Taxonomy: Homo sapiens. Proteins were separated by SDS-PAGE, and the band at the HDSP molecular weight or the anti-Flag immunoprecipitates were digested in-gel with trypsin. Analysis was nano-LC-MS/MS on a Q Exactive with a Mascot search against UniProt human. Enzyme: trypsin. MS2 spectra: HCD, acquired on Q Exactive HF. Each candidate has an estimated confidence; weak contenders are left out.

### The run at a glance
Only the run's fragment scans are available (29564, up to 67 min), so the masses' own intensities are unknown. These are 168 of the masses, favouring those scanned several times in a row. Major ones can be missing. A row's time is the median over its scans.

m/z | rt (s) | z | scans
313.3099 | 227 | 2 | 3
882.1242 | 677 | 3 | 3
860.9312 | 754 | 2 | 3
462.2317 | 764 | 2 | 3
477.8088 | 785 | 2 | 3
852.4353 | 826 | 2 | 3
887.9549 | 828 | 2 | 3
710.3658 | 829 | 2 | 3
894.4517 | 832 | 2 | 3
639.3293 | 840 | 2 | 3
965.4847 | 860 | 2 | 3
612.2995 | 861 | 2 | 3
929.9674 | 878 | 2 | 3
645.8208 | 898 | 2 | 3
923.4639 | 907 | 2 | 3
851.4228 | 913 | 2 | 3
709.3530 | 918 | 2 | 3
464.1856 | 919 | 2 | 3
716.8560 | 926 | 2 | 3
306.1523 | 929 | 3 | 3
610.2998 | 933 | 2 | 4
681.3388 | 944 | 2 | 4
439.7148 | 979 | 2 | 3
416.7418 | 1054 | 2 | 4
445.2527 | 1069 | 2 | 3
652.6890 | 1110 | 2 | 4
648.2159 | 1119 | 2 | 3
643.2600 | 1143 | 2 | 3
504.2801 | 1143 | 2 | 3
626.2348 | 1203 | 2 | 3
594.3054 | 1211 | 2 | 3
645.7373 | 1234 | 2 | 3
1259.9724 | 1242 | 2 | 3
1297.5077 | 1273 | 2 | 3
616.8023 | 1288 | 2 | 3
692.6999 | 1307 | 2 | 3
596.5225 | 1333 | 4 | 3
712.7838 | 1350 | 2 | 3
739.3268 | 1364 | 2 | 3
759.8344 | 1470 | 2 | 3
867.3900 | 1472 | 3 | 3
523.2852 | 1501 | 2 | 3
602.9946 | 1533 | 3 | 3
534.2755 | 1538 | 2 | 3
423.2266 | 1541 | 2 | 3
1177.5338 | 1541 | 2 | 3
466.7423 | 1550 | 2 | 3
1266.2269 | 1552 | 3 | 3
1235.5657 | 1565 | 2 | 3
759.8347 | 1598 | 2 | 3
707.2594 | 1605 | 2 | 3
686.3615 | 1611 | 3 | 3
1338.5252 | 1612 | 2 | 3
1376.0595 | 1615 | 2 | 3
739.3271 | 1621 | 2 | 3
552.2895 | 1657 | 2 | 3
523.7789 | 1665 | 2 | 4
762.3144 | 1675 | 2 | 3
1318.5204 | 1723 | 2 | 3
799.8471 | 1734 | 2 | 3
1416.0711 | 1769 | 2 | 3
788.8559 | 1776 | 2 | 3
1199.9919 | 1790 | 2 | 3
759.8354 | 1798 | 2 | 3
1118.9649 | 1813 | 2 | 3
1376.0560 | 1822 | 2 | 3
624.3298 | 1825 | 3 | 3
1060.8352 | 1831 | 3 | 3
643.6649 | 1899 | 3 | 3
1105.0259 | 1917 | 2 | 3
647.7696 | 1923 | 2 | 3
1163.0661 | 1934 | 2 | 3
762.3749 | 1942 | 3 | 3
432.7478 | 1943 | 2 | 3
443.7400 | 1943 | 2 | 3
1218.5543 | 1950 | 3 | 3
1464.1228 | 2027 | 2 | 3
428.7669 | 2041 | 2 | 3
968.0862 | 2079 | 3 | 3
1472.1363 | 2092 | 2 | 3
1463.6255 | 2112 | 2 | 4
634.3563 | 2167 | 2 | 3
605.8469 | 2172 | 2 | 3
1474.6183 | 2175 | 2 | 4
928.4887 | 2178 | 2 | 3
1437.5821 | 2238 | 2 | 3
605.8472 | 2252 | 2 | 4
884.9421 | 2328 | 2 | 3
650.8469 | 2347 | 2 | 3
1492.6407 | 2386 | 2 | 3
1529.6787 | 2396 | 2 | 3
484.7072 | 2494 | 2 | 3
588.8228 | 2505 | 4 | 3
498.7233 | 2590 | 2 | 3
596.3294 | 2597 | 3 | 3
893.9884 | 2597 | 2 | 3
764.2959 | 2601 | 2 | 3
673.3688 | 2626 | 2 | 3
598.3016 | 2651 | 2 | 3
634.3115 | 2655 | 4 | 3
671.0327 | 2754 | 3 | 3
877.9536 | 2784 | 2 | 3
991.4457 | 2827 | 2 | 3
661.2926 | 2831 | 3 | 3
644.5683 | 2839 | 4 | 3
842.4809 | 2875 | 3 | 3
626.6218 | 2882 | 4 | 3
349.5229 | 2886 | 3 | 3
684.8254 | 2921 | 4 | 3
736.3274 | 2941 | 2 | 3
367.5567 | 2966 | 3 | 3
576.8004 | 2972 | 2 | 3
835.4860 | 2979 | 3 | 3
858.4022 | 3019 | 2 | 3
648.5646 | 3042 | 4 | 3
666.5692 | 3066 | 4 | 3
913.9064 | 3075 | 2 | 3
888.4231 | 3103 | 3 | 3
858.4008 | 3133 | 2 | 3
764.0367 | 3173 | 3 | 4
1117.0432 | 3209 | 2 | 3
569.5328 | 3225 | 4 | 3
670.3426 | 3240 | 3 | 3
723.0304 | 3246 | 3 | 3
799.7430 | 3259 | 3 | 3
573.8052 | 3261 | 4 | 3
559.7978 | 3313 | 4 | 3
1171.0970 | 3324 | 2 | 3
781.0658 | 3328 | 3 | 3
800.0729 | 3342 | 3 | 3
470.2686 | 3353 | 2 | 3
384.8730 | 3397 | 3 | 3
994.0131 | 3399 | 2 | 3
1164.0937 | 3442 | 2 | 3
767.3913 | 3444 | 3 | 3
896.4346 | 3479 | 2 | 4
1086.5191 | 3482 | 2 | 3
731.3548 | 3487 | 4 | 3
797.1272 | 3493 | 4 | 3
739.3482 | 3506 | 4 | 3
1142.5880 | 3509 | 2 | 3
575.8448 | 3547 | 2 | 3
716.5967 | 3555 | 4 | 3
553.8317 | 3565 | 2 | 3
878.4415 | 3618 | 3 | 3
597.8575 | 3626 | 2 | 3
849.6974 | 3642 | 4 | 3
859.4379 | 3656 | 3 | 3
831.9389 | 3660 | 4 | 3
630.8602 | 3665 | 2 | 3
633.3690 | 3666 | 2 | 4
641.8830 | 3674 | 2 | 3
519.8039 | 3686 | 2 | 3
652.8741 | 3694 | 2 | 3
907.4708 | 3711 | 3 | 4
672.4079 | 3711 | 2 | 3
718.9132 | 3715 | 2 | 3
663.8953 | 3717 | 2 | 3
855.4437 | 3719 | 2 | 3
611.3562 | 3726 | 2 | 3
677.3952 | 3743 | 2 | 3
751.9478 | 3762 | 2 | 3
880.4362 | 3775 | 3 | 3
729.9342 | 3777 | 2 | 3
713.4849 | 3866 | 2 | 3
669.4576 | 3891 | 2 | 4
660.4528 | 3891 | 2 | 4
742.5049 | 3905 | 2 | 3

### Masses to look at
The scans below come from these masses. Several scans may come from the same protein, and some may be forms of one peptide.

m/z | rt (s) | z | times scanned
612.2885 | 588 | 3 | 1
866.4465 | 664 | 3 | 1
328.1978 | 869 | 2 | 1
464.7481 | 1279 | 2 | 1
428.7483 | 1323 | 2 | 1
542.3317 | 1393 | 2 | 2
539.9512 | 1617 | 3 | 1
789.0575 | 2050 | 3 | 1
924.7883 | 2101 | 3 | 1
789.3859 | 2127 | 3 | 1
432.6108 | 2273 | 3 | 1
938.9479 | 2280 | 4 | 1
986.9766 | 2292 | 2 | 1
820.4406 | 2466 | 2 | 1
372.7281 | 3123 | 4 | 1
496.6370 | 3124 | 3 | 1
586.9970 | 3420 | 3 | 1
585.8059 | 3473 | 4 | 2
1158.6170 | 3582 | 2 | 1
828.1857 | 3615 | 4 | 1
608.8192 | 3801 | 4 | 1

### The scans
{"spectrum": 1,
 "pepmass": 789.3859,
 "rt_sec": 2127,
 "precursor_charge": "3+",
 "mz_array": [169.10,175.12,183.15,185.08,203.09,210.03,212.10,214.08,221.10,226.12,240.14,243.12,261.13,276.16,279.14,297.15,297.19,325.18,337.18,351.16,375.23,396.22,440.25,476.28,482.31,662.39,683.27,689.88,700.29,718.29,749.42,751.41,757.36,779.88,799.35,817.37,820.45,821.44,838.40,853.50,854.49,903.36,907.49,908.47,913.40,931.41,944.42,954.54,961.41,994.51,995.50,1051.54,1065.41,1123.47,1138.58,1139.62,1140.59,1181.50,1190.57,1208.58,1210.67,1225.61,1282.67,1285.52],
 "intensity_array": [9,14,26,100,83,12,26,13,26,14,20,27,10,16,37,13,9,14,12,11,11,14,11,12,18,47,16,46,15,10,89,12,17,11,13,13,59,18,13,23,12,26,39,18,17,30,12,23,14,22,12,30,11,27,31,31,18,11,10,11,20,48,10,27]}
Hits:
- ASASGSGAQ[Deamidated]VGGPISSGSSASSVTVTR - 0.95
Protein: Prelamin-A/C (LMNA, P02545)
Fragment assignments: 175.12 [y(1)], 212.10 [b(3)-H2O], 276.16 [y(2)], 325.18 [internal GGPI], 375.23 [y(3)], 476.28 [y(4)], 662.39 [y(6)], 700.29 [b(9)-H2O], 718.29 [b(9)], 749.42 [y(7)], 799.35 [b(10)-H2O], 817.37 [b(10)], 820.45 [y(8)], 907.49 [y(9)], 913.40 [b(12)-H2O], 931.41 [b(12)], 994.51 [y(10)], 1051.54 [y(11)], 1138.58 [y(12)], 1208.58 [y(13)-NH3], 1225.61 [y(13)]

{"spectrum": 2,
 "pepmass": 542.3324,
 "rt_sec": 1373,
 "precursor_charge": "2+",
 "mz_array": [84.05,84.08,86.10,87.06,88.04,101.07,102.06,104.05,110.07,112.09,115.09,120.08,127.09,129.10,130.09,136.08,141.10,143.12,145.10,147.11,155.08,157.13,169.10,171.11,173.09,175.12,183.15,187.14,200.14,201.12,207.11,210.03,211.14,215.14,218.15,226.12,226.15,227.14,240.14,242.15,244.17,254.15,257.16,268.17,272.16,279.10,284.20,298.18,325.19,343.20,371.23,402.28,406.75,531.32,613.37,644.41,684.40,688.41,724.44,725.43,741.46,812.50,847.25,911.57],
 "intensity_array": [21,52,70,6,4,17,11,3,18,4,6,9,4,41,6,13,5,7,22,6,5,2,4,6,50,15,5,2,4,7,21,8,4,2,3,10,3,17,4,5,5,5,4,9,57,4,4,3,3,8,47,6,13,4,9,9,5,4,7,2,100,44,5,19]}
Hits:
- TAVAPIERVK - 0.99
Protein: ADP/ATP translocase 2 (SLC25A5, P05141) (or a close relative)
Fragment assignments: 84.05 [immonium E-H2O], 84.08 [immonium K-NH3], 86.10 [immonium L/I], 102.06 [immonium E], 112.09 [immonium R-NH3], 129.10 [y(1)-H2O], 130.09 [y(1)-NH3], 141.10 [internal AP-CO], 143.12 [internal AV-CO], 145.10 [a(2)], 147.11 [y(1)], 155.08 [b(2)-H2O], 169.10 [internal AP], 171.11 [internal AV], 173.09 [b(2)], 183.15 [internal PI-CO], 211.14 [internal PI], 242.15 [internal AVA], 244.17 [a(3)], 254.15 [b(3)-H2O], 268.17 [internal VAP], 272.16 [b(3)], 325.19 [b(4)-H2O], 343.20 [b(4)], 371.23 [y(6) 2+], 402.28 [y(3)], 406.75 [y(7) 2+], 531.32 [y(4)], 644.41 [y(5)], 724.44 [y(6)-NH3], 741.46 [y(6)], 812.50 [y(7)], 911.57 [y(8)]

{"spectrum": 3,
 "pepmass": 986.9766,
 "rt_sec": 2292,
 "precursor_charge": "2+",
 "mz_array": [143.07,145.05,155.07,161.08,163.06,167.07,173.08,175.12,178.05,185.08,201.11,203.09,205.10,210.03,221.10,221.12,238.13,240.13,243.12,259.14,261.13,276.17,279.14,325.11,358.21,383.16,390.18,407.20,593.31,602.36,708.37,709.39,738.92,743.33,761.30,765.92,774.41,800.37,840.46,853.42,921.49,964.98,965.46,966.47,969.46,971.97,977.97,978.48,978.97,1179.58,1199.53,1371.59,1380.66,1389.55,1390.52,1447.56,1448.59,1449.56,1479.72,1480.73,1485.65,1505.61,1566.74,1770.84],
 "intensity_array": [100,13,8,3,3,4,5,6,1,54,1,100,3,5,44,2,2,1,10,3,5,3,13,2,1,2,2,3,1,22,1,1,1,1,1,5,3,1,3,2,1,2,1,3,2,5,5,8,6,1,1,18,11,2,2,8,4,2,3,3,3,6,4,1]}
Hits:
- SYRSVGGSGGGSFGDNLVTR - 0.99
Protein: Prelamin-A/C (LMNA, P02545)
Fragment assignments: 175.12 [y(1)], 259.14 [y(2)-NH3], 276.17 [y(2)], 358.21 [y(3)-NH3], 390.18 [b(3)-NH3], 407.20 [b(3)], 593.31 [b(5)], 602.36 [y(5)], 743.33 [b(16) 2+], 774.41 [y(7)], 853.42 [y(18)-NH3 2+], 921.49 [y(8)], 965.46 [b(11)], 977.97 [p-H2O 2+], 978.48 [p-NH3 2+], 1179.58 [y(12)], 1199.53 [b(13)], 1371.59 [b(15)], 1380.66 [y(15)], 1479.72 [y(16)], 1480.73 [y(16) iso1], 1485.65 [b(16)], 1566.74 [y(17)]

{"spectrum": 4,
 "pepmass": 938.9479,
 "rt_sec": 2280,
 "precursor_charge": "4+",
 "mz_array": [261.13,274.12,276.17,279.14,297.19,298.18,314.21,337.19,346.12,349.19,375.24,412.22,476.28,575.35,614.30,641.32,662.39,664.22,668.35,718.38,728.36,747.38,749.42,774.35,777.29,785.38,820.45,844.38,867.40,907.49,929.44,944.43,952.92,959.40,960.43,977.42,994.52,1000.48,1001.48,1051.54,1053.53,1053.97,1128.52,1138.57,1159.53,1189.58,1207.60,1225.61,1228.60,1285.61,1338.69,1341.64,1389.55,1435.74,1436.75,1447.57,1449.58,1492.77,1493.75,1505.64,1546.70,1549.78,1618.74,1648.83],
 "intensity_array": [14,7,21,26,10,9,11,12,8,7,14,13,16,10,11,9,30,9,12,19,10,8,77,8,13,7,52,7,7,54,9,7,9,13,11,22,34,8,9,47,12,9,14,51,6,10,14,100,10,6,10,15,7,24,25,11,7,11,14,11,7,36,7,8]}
Compared with scan 1, the neutral mass is about 1386.63 Da heavier. Recurring here: that scan's y(6), y(7), y(8), y(9), y(10), y(11), y(12) and y(13).
Hits:
- TVLC[Carbamidomethyl]GTC[Carbamidomethyl]GQPADKASASGSGAQVGGPISSGSSASSVTVTR - 0.99
Protein: Prelamin-A/C (LMNA, P02545)
Fragment assignments: 274.12 [internal LC[Carbamidomethyl]], 276.17 [y(2)], 298.18 [internal PIS], 314.21 [b(3)], 346.12 [internal C[Carbamidomethyl]GQ], 375.24 [y(3)], 412.22 [internal PADK], 476.28 [y(4)], 575.35 [y(5)], 614.30 [b(6)-H2O], 662.39 [y(6)], 718.38 [y(15) 2+], 749.42 [y(7)], 820.45 [y(8)], 844.38 [b(17)-NH3 2+], 907.49 [y(9)], 944.43 [b(20)-H2O 2+], 977.42 [b(9)], 994.52 [y(10)], 1051.54 [y(11)], 1138.57 [y(12)], 1159.53 [b(25) 2+], 1207.60 [y(13)-H2O], 1225.61 [y(13)], 1338.69 [y(14)], 1435.74 [y(15)], 1436.75 [y(15) iso1], 1492.77 [y(16)], 1546.70 [b(15)], 1549.78 [y(17)]

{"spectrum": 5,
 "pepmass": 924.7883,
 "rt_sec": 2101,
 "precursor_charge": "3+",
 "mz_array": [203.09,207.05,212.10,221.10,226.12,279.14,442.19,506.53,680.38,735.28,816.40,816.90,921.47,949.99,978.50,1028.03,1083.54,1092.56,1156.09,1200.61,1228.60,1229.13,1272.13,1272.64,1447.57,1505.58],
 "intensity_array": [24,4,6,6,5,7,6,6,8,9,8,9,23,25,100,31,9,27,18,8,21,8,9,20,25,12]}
Hits:
- ASASGSGAQVGGPISSGSSASSVTVTRSYR as its M+1 isotope - 0.30
- ASASGSGAQ[Deamidated]VGGPISSGSSASSVTVTRSYR - 0.25
The extra dalton could be deamidation or an isotope peak.
Protein: Prelamin-A/C (LMNA, P02545), if the peptide is right
Fragment assignments (best match): 212.10 [b(3)-H2O], 921.47 [y(18) 2+], 949.99 [y(19) 2+], 978.50 [y(20) 2+], 1028.03 [y(21) 2+], 1083.54 [y(22)-NH3 2+], 1156.09 [y(24) 2+]

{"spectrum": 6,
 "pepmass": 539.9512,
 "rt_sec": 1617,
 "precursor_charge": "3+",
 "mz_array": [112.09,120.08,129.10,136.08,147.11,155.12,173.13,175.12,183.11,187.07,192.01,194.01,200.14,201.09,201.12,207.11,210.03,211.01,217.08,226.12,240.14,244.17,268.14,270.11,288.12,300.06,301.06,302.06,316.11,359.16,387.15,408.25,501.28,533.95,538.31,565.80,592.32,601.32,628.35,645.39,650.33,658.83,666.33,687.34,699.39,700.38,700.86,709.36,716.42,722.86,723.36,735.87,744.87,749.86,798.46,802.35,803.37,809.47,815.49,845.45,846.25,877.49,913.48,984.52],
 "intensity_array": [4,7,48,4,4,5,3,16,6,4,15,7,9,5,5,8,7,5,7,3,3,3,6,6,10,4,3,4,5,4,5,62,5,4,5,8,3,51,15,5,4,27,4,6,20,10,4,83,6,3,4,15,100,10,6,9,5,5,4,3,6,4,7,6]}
Hits:
- VTWTEAAGSIRDGVR - 0.90
Protein: Quinone oxidoreductase-like protein 1 (CRYZL1, O95825)
Fragment assignments: 112.09 [immonium R-NH3], 173.13 [a(2)], 175.12 [y(1)], 183.11 [b(2)-H2O], 201.12 [b(2)], 501.28 [y(10) 2+], 533.95 [p-H2O 3+], 565.80 [y(11) 2+], 700.86 [y(13)-NH3 2+], 913.48 [y(9)-NH3], 984.52 [y(10)-NH3]

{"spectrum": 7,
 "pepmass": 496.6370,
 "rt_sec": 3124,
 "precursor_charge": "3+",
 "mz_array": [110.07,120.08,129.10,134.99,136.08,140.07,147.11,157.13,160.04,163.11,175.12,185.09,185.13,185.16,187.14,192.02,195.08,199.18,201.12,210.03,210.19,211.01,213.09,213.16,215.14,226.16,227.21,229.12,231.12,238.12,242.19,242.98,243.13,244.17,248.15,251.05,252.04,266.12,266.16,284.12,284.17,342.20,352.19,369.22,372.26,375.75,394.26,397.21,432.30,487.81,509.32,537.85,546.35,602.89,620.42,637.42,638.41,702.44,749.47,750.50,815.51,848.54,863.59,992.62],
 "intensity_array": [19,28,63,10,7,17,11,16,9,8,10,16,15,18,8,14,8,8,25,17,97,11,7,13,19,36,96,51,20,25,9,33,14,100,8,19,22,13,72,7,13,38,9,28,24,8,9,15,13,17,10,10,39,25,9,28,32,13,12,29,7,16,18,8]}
Hits:
- [Gln->pyro-Glu]-QTALVELLKHKPK - 0.99
Protein: Albumin (ALB, P02769, Bos taurus), a common contaminant
Fragment assignments: 110.07 [immonium H], 129.10 [y(1)-H2O], 147.11 [y(1)], 185.09 [a(2)], 195.08 [b(2)-H2O], 213.09 [b(2)], 226.16 [y(2)-H2O], 244.17 [y(2)], 266.12 [b(3)-H2O], 284.12 [b(3)], 342.20 [internal LVE], 369.22 [a(4)], 372.26 [y(3)], 375.75 [y(6) 2+], 394.26 [internal KHK], 397.21 [b(4)], 432.30 [y(7) 2+], 487.81 [y(8)-H2O 2+], 509.32 [y(4)], 546.35 [y(9) 2+], 602.89 [y(10) 2+], 637.42 [y(5)], 638.41 [y(11) 2+], 750.50 [y(6)], 863.59 [y(7)], 992.62 [y(8)]

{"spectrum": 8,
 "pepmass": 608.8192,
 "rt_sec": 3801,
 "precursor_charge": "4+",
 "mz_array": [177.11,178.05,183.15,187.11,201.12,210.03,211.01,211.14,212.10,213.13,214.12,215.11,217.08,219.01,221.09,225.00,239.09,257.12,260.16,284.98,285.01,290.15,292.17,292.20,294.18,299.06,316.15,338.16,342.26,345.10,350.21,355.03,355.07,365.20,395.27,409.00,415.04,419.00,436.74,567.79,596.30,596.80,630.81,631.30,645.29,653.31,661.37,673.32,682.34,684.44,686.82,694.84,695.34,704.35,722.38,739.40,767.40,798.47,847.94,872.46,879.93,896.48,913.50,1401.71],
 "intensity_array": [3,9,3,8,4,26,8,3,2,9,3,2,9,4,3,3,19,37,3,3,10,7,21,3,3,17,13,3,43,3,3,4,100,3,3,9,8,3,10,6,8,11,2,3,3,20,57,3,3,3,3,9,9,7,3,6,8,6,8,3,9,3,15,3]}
Hits: unknown

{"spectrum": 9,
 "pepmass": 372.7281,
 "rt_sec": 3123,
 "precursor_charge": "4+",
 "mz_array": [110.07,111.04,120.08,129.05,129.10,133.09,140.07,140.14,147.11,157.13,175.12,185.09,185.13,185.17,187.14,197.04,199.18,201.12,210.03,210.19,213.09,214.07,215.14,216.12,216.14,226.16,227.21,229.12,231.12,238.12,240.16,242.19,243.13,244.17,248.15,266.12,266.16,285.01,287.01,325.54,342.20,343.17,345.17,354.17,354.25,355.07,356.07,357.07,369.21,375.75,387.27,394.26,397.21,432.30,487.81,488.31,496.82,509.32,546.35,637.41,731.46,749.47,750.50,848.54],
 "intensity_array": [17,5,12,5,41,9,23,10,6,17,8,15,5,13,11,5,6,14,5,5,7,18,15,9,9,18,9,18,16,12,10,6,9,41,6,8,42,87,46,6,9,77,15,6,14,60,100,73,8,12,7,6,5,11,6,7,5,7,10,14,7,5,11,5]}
Same neutral mass as scan 7, in a different charge state and at about the same time. Recurring here: scan 7's y(1), y(2), y(4), y(5), y(6), y(6) 2+, y(7) 2+ and y(9) 2+.
Hits:
- [Gln->pyro-Glu]-QTALVELLKHKPK - 0.99
Protein: Albumin (ALB, P02769, Bos taurus), a common contaminant
Fragment assignments: 110.07 [immonium H], 129.10 [y(1)-H2O], 147.11 [y(1)], 185.09 [a(2)], 213.09 [b(2)], 226.16 [y(2)-H2O], 244.17 [y(2)], 354.25 [y(3)-H2O], 369.21 [a(4)], 375.75 [y(6) 2+], 397.21 [b(4)], 432.30 [y(7) 2+], 487.81 [y(8)-H2O 2+], 488.31 [y(8)-H2O 2+ iso1], 496.82 [y(8) 2+], 509.32 [y(4)], 546.35 [y(9) 2+], 637.41 [y(5)], 750.50 [y(6)]

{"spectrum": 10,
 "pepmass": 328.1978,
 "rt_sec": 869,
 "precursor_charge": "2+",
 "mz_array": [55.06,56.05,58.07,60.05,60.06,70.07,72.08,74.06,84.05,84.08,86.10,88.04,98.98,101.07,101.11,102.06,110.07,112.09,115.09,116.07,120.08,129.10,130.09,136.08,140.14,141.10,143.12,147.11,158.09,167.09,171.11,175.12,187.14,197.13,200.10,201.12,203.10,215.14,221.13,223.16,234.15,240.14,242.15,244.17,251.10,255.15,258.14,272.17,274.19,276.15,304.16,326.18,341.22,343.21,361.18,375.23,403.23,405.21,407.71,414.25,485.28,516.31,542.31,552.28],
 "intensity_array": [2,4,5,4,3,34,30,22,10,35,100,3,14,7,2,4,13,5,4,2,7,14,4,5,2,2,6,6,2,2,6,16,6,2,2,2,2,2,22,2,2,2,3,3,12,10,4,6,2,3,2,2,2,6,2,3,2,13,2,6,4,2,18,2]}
Hits:
- LGAAAPR - 0.99
Protein: 2'-5'-oligoadenylate synthase 3 (OAS3, Q9Y6K5)
Fragment assignments: 70.07 [immonium P], 86.10 [immonium L/I], 112.09 [immonium R-NH3], 143.12 [a(2)], 158.09 [y(1)-NH3], 171.11 [b(2)], 175.12 [y(1)], 200.10 [internal GAA], 240.14 [internal AAP], 242.15 [b(3)], 255.15 [y(2)-NH3], 272.17 [y(2)], 326.18 [y(3)-NH3], 343.21 [y(3)], 414.25 [y(4)], 485.28 [y(5)], 542.31 [y(6)]

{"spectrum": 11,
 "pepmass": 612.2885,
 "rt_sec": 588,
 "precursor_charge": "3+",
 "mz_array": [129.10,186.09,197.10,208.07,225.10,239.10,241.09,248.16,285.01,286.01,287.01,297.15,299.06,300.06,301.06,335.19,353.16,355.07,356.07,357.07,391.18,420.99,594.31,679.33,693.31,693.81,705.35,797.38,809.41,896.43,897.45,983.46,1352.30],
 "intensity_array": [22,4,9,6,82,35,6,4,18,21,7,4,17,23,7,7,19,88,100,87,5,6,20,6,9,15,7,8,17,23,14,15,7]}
Hits:
- SHQGEKNASSSQASTSTK - 0.99
Protein: Melanoma-associated antigen B2 (MAGEB2, O15479)
Fragment assignments: 129.10 [y(1)-H2O], 197.10 [a(2)], 225.10 [b(2)], 248.16 [y(2)], 335.19 [y(3)], 353.16 [b(3)], 391.18 [b(7) 2+], 594.31 [y(6)], 705.35 [y(7)-NH3], 797.38 [y(16)-NH3 2+], 809.41 [y(8)], 896.43 [y(9)], 983.46 [y(10)]

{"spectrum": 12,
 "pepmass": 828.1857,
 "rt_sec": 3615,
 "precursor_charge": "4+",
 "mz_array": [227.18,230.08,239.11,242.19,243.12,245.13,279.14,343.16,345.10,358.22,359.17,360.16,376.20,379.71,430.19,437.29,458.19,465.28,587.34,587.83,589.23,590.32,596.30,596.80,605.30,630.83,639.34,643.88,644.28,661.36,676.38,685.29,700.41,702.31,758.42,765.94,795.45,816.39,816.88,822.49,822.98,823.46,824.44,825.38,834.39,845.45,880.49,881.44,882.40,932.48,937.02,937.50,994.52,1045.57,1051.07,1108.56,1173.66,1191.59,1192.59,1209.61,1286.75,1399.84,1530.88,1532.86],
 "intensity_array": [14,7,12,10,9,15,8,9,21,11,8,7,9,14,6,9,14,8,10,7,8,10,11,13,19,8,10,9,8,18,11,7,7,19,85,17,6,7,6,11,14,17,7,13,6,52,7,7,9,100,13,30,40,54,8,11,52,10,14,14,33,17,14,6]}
Hits:
- IITHPNFNGNTLDNDIMLIKLSSPATLNSR - 0.99
Protein: Trypsin (P00761, Sus scrofa), a common contaminant
Fragment assignments: 227.18 [b(2)], 230.08 [internal DN], 239.11 [internal TH], 242.19 [internal IK], 245.13 [internal IM], 343.16 [internal LDN], 345.10 [internal DND], 358.22 [internal IML], 359.17 [y(3)-NH3], 360.16 [internal DIM], 376.20 [y(3)], 379.71 [y(7) 2+], 437.29 [a(4)], 458.19 [internal LDND], 465.28 [b(4)], 590.32 [y(5)], 596.30 [b(11)-H2O 2+], 596.80 [b(11)-NH3 2+], 605.30 [b(11) 2+], 643.88 [y(12) 2+], 644.28 [internal PNFNGN], 661.36 [y(6)], 676.38 [b(6)], 700.41 [y(13) 2+], 758.42 [y(7)], 765.94 [y(14) 2+], 822.49 [y(15) 2+], 823.46 [b(7)], 825.38 [b(15)-NH3 2+], 845.45 [y(8)], 881.44 [b(16)-H2O 2+], 932.48 [y(9)], 937.02 [y(17) 2+], 937.50 [b(8)], 994.52 [b(9)], 1045.57 [y(10)], 1051.07 [y(19) 2+], 1108.56 [b(10)], 1173.66 [y(11)], 1191.59 [b(11)-H2O], 1192.59 [b(11)-NH3], 1209.61 [b(11)], 1286.75 [y(12)], 1399.84 [y(13)], 1530.88 [y(14)]

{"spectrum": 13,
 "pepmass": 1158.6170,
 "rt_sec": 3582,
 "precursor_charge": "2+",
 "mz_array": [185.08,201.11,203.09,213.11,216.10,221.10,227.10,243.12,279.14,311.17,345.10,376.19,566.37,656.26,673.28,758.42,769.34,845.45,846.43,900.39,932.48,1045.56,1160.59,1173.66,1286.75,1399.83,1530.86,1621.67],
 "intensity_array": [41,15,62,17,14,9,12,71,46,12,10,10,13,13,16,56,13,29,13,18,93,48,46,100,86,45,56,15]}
Relative to scan 12, this peptide measures about 993.49 Da lighter. Shared peaks include scan 12's y(7), y(8), y(9), y(10), y(11), y(12), y(13) and y(14).
Hits:
- NTLDNDIMLIKLSSPATLNSR - 0.99
Protein: Trypsin (P00761, Sus scrofa), a common contaminant
Fragment assignments: 216.10 [b(2)], 311.17 [b(3)-H2O], 345.10 [internal DND], 376.19 [y(3)], 656.26 [b(6)-NH3], 673.28 [b(6)], 758.42 [y(7)], 769.34 [b(7)-NH3], 845.45 [y(8)], 900.39 [b(8)-NH3], 932.48 [y(9)], 1045.56 [y(10)], 1173.66 [y(11)], 1286.75 [y(12)], 1399.83 [y(13)], 1530.86 [y(14)]

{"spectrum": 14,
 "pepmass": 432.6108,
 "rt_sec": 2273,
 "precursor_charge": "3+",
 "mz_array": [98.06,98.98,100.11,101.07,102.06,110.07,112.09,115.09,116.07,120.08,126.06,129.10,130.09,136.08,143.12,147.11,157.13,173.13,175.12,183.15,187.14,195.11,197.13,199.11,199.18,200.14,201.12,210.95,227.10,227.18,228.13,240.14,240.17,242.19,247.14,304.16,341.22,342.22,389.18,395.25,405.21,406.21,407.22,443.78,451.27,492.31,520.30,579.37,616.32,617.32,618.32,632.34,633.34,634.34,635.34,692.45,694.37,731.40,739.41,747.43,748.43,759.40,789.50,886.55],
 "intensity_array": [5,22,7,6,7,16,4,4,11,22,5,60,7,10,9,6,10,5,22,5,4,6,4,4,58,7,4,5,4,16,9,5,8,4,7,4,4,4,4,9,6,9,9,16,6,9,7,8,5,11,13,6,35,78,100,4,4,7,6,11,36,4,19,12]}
Hits:
- ALKPPPIKLYR - 0.99
Protein: X-ray repair cross-complementing protein 6 (XRCC6, P12956)
Fragment assignments: 112.09 [immonium R-NH3], 136.08 [immonium Y], 157.13 [a(2)], 175.12 [y(1)], 197.13 [b(4)-NH3 2+], 395.25 [y(6) 2+], 443.78 [y(7) 2+], 451.27 [y(3)], 492.31 [y(8) 2+], 579.37 [y(4)], 692.45 [y(5)], 789.50 [y(6)], 886.55 [y(7)]

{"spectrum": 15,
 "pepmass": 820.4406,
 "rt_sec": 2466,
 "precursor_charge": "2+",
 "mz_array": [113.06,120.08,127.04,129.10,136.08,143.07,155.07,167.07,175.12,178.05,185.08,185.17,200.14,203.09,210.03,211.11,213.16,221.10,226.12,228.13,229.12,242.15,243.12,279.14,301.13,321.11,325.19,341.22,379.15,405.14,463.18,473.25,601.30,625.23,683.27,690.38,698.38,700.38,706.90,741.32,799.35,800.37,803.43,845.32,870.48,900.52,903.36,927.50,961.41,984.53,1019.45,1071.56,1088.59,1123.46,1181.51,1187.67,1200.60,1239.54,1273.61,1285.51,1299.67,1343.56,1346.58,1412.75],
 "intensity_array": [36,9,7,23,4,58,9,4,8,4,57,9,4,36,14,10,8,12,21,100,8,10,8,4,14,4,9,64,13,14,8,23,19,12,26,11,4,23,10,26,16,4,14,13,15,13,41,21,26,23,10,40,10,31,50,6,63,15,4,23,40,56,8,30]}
Hits:
- NLIEVMRK[Carbamidomethyl]SHEAR - 0.15
- NLIEVMRKSH[Carbamidomethyl]EAR - 0.10
- NLIEVM[Carbamidomethyl]RKSHEAR - 0.05
- NLIEVMRKSHE[Carbamidomethyl]AR - 0.05
The doubt is over which residue is modified.
Protein: Sorting and assembly machinery component 50 homolog (SAMM50, Q9Y512), if the peptide is right
Fragment assignments (best match): 175.12 [y(1)], 200.14 [a(2)], 211.11 [b(2)-NH3], 228.13 [b(2)], 341.22 [b(3)], 473.25 [internal IEVM], 698.38 [y(11)-NH3 2+], 700.38 [b(6)], 1071.56 [y(8)], 1299.67 [y(10)], 1412.75 [y(11)]

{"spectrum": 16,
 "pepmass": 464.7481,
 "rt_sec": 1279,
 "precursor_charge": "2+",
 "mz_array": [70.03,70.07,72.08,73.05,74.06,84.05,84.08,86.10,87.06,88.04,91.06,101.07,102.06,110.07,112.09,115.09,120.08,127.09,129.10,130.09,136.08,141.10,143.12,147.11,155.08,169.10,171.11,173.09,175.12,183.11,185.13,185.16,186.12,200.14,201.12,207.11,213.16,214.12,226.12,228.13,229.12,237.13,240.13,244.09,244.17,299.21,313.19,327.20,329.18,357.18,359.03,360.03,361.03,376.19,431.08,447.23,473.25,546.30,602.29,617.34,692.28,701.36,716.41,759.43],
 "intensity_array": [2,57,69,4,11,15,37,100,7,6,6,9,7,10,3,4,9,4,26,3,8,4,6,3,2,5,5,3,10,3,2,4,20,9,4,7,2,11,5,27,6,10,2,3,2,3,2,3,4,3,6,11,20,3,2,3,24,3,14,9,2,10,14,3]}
Hits: no confident match

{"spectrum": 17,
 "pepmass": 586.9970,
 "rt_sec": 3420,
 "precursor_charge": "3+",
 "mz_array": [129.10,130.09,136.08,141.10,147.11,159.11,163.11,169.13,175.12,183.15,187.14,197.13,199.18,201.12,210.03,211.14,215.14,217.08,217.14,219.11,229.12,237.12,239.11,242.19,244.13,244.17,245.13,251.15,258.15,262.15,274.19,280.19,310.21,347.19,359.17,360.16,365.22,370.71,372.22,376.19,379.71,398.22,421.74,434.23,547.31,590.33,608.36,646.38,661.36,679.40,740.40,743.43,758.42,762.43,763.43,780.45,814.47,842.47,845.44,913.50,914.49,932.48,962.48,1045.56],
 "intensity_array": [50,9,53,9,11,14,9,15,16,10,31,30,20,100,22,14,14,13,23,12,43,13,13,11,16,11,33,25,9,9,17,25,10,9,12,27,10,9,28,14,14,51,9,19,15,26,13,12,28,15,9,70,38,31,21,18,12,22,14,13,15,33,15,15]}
Against scan 13, the neutral mass is about 557.25 Da lighter. Shared peaks include scan 13's y(3), y(7), y(8), y(9) and y(10).
Hits:
- DIMLIKLSSPATLNSR - 0.99
Protein: Trypsin (P00761, Sus scrofa), a common contaminant
Fragment assignments: 175.12 [y(1)], 201.12 [a(2)], 229.12 [b(2)], 262.15 [y(2)], 359.17 [y(3)-NH3], 360.16 [b(3)], 370.71 [y(7)-H2O 2+], 376.19 [y(3)], 379.71 [y(7) 2+], 590.33 [y(5)], 661.36 [y(6)], 740.40 [y(7)-H2O], 758.42 [y(7)], 845.44 [y(8)], 932.48 [y(9)], 1045.56 [y(10)]

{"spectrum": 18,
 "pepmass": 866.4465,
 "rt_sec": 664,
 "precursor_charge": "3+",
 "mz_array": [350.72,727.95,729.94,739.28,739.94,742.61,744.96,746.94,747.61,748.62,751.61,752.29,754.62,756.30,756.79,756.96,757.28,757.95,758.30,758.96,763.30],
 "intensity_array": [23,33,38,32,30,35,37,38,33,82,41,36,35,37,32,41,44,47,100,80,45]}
Hits: unidentified

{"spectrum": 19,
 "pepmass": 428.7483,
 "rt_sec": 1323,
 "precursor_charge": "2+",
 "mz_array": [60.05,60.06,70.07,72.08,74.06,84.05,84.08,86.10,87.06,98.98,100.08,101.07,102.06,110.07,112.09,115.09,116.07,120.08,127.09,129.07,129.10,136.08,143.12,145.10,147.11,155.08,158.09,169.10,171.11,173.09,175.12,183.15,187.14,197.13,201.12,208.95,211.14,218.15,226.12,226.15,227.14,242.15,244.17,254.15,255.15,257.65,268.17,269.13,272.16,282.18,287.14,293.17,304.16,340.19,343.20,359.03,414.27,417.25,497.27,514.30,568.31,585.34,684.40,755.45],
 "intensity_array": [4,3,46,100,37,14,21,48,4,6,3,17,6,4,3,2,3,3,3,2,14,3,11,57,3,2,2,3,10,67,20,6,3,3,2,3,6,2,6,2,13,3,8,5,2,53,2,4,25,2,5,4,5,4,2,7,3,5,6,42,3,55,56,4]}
Relative to scan 2, this peptide measures about 227.17 Da lighter. Recurring here: that scan's b(2), b(3) and b(4). Shifted by that mass, divided by the ion's charge: scan 2's y(3) to 175.12 (y(1) here), y(5) to 417.25 (y(3) here), y(6) to 514.30 (y(4) here), y(6) 2+ to 257.65 (y(4) 2+ here), y(7) to 585.34 (y(5) here).
Hits:
- TAVAPIER - 0.99
Protein: ADP/ATP translocase 2 (SLC25A5, P05141) (or a close relative)
Fragment assignments: 70.07 [immonium P], 72.08 [immonium V], 74.06 [a(1)], 84.05 [immonium E-H2O], 86.10 [immonium L/I], 102.06 [immonium E], 112.09 [immonium R-NH3], 143.12 [internal AV-CO], 145.10 [a(2)], 155.08 [b(2)-H2O], 158.09 [y(1)-NH3], 169.10 [internal AP], 171.11 [internal AV], 173.09 [b(2)], 175.12 [y(1)], 183.15 [internal PI-CO], 211.14 [internal PI], 242.15 [internal AVA], 244.17 [a(3)], 254.15 [b(3)-H2O], 257.65 [y(4) 2+], 268.17 [internal VAP], 272.16 [b(3)], 282.18 [internal API], 287.14 [y(2)-NH3], 293.17 [y(5) 2+], 304.16 [y(2)], 340.19 [internal PIE], 343.20 [b(4)], 417.25 [y(3)], 497.27 [y(4)-NH3], 514.30 [y(4)], 568.31 [y(5)-NH3], 585.34 [y(5)], 684.40 [y(6)], 755.45 [y(7)]

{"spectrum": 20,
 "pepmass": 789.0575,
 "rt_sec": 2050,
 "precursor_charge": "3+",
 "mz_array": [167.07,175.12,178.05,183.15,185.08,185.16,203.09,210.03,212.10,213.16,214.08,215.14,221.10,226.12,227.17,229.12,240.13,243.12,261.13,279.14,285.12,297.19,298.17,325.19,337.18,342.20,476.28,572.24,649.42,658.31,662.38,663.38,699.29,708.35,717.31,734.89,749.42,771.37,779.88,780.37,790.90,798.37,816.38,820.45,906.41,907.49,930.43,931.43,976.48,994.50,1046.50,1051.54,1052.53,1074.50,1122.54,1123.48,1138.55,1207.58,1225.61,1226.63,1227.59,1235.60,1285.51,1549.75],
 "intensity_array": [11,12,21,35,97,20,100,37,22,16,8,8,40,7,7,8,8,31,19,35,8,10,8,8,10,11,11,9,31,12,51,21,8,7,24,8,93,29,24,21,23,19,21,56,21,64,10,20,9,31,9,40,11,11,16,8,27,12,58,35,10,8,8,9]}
Compared with scan 1, the neutral mass is about 0.99 Da lighter. Recurring here: scan 1's y(4), y(6), y(7), y(8), y(9), y(10), y(11) and y(13). Moved by the same mass: that scan's b(9) to 717.31, b(10) to 816.38, b(12) to 930.43.
Hits:
- ASASGSGAQVGGPISSGSSASSVTVTR - 0.99
Protein: Prelamin-A/C (LMNA, P02545)
Fragment assignments: 175.12 [y(1)], 212.10 [b(3)-H2O], 298.17 [internal PIS], 325.19 [internal GGPI], 476.28 [y(4)], 662.38 [y(6)], 699.29 [b(9)-H2O], 717.31 [b(9)], 749.42 [y(7)], 798.37 [b(10)-H2O], 816.38 [b(10)], 820.45 [y(8)], 907.49 [y(9)], 930.43 [b(12)], 994.50 [y(10)], 1051.54 [y(11)], 1122.54 [b(14)-H2O], 1138.55 [y(12)], 1207.58 [y(13)-H2O], 1225.61 [y(13)], 1227.59 [b(15)]

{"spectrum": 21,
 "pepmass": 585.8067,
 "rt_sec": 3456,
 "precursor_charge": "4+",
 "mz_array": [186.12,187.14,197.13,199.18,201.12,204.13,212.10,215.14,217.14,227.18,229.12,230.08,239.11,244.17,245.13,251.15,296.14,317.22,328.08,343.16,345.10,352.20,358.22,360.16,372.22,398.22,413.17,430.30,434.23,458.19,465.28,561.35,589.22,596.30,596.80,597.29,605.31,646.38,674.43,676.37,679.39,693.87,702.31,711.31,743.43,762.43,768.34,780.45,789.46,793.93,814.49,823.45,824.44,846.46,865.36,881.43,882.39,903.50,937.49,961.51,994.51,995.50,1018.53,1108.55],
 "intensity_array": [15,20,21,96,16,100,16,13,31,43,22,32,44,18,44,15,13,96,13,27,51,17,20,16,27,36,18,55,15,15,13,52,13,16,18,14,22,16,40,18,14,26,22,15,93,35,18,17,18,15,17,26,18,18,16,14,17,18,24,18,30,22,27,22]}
Hits: unassigned

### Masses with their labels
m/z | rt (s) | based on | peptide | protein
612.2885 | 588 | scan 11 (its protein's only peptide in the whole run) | SHQGEKNASSSQASTSTK | MAGEB2 (rests on one peptide)
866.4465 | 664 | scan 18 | no label | -
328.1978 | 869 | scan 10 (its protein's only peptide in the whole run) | LGAAAPR | OAS3 (rests on one peptide)
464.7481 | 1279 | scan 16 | no label | -
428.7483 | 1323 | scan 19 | TAVAPIER | SLC25A5 (or a close relative)
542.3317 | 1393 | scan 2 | TAVAPIERVK | SLC25A5 (or a close relative)
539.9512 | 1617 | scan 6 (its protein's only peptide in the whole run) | VTWTEAAGSIRDGVR | CRYZL1 (rests on one peptide)
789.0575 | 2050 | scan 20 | ASASGSGAQVGGPISSGSSASSVTVTR | LMNA
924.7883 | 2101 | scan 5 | ASASGSGAQVGGPISSGSSASSVTVTRSYR as its M+1 isotope (only a guess) | LMNA, if the peptide is right
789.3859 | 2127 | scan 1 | ASASGSGAQ[Deamidated]VGGPISSGSSASSVTVTR | LMNA
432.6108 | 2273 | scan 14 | ALKPPPIKLYR | XRCC6
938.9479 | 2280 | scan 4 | TVLC[Carbamidomethyl]GTC[Carbamidomethyl]GQPADKASASGSGAQVGGPISSGSSASSVTVTR | LMNA
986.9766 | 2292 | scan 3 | SYRSVGGSGGGSFGDNLVTR | LMNA
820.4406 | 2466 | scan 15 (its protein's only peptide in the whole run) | NLIEVMRK[Carbamidomethyl]SHEAR (only a guess) | SAMM50, if the peptide is right (rests on one peptide)
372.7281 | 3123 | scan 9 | [Gln->pyro-Glu]-QTALVELLKHKPK | ALB of Bos taurus, a contaminant
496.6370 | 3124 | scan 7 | [Gln->pyro-Glu]-QTALVELLKHKPK | ALB of Bos taurus, a contaminant
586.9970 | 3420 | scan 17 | DIMLIKLSSPATLNSR | Trypsin (P00761) of Sus scrofa, a contaminant
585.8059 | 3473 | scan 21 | no label | -
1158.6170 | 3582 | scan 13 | NTLDNDIMLIKLSSPATLNSR | Trypsin (P00761) of Sus scrofa, a contaminant
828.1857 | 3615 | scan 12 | IITHPNFNGNTLDNDIMLIKLSSPATLNSR | Trypsin (P00761) of Sus scrofa, a contaminant
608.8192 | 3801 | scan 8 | no label | -

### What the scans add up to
- Scans 1, 3, 4 and 20: 3 peptides of Prelamin-A/C (LMNA, P02545). These scans cover residues 585-644 of its 664 residues. Scan 5 may belong here too.
- Scans 2 and 19: 2 peptides of ADP/ATP translocase 2 (SLC25A5, P05141). These scans cover residues 24-33 of its 298 residues. Each could also come from a close relative.
- Scans 12, 13 and 17: 3 peptides of Trypsin (P00761, Sus scrofa), a common contaminant. These scans cover residues 78-107 of its 231 residues.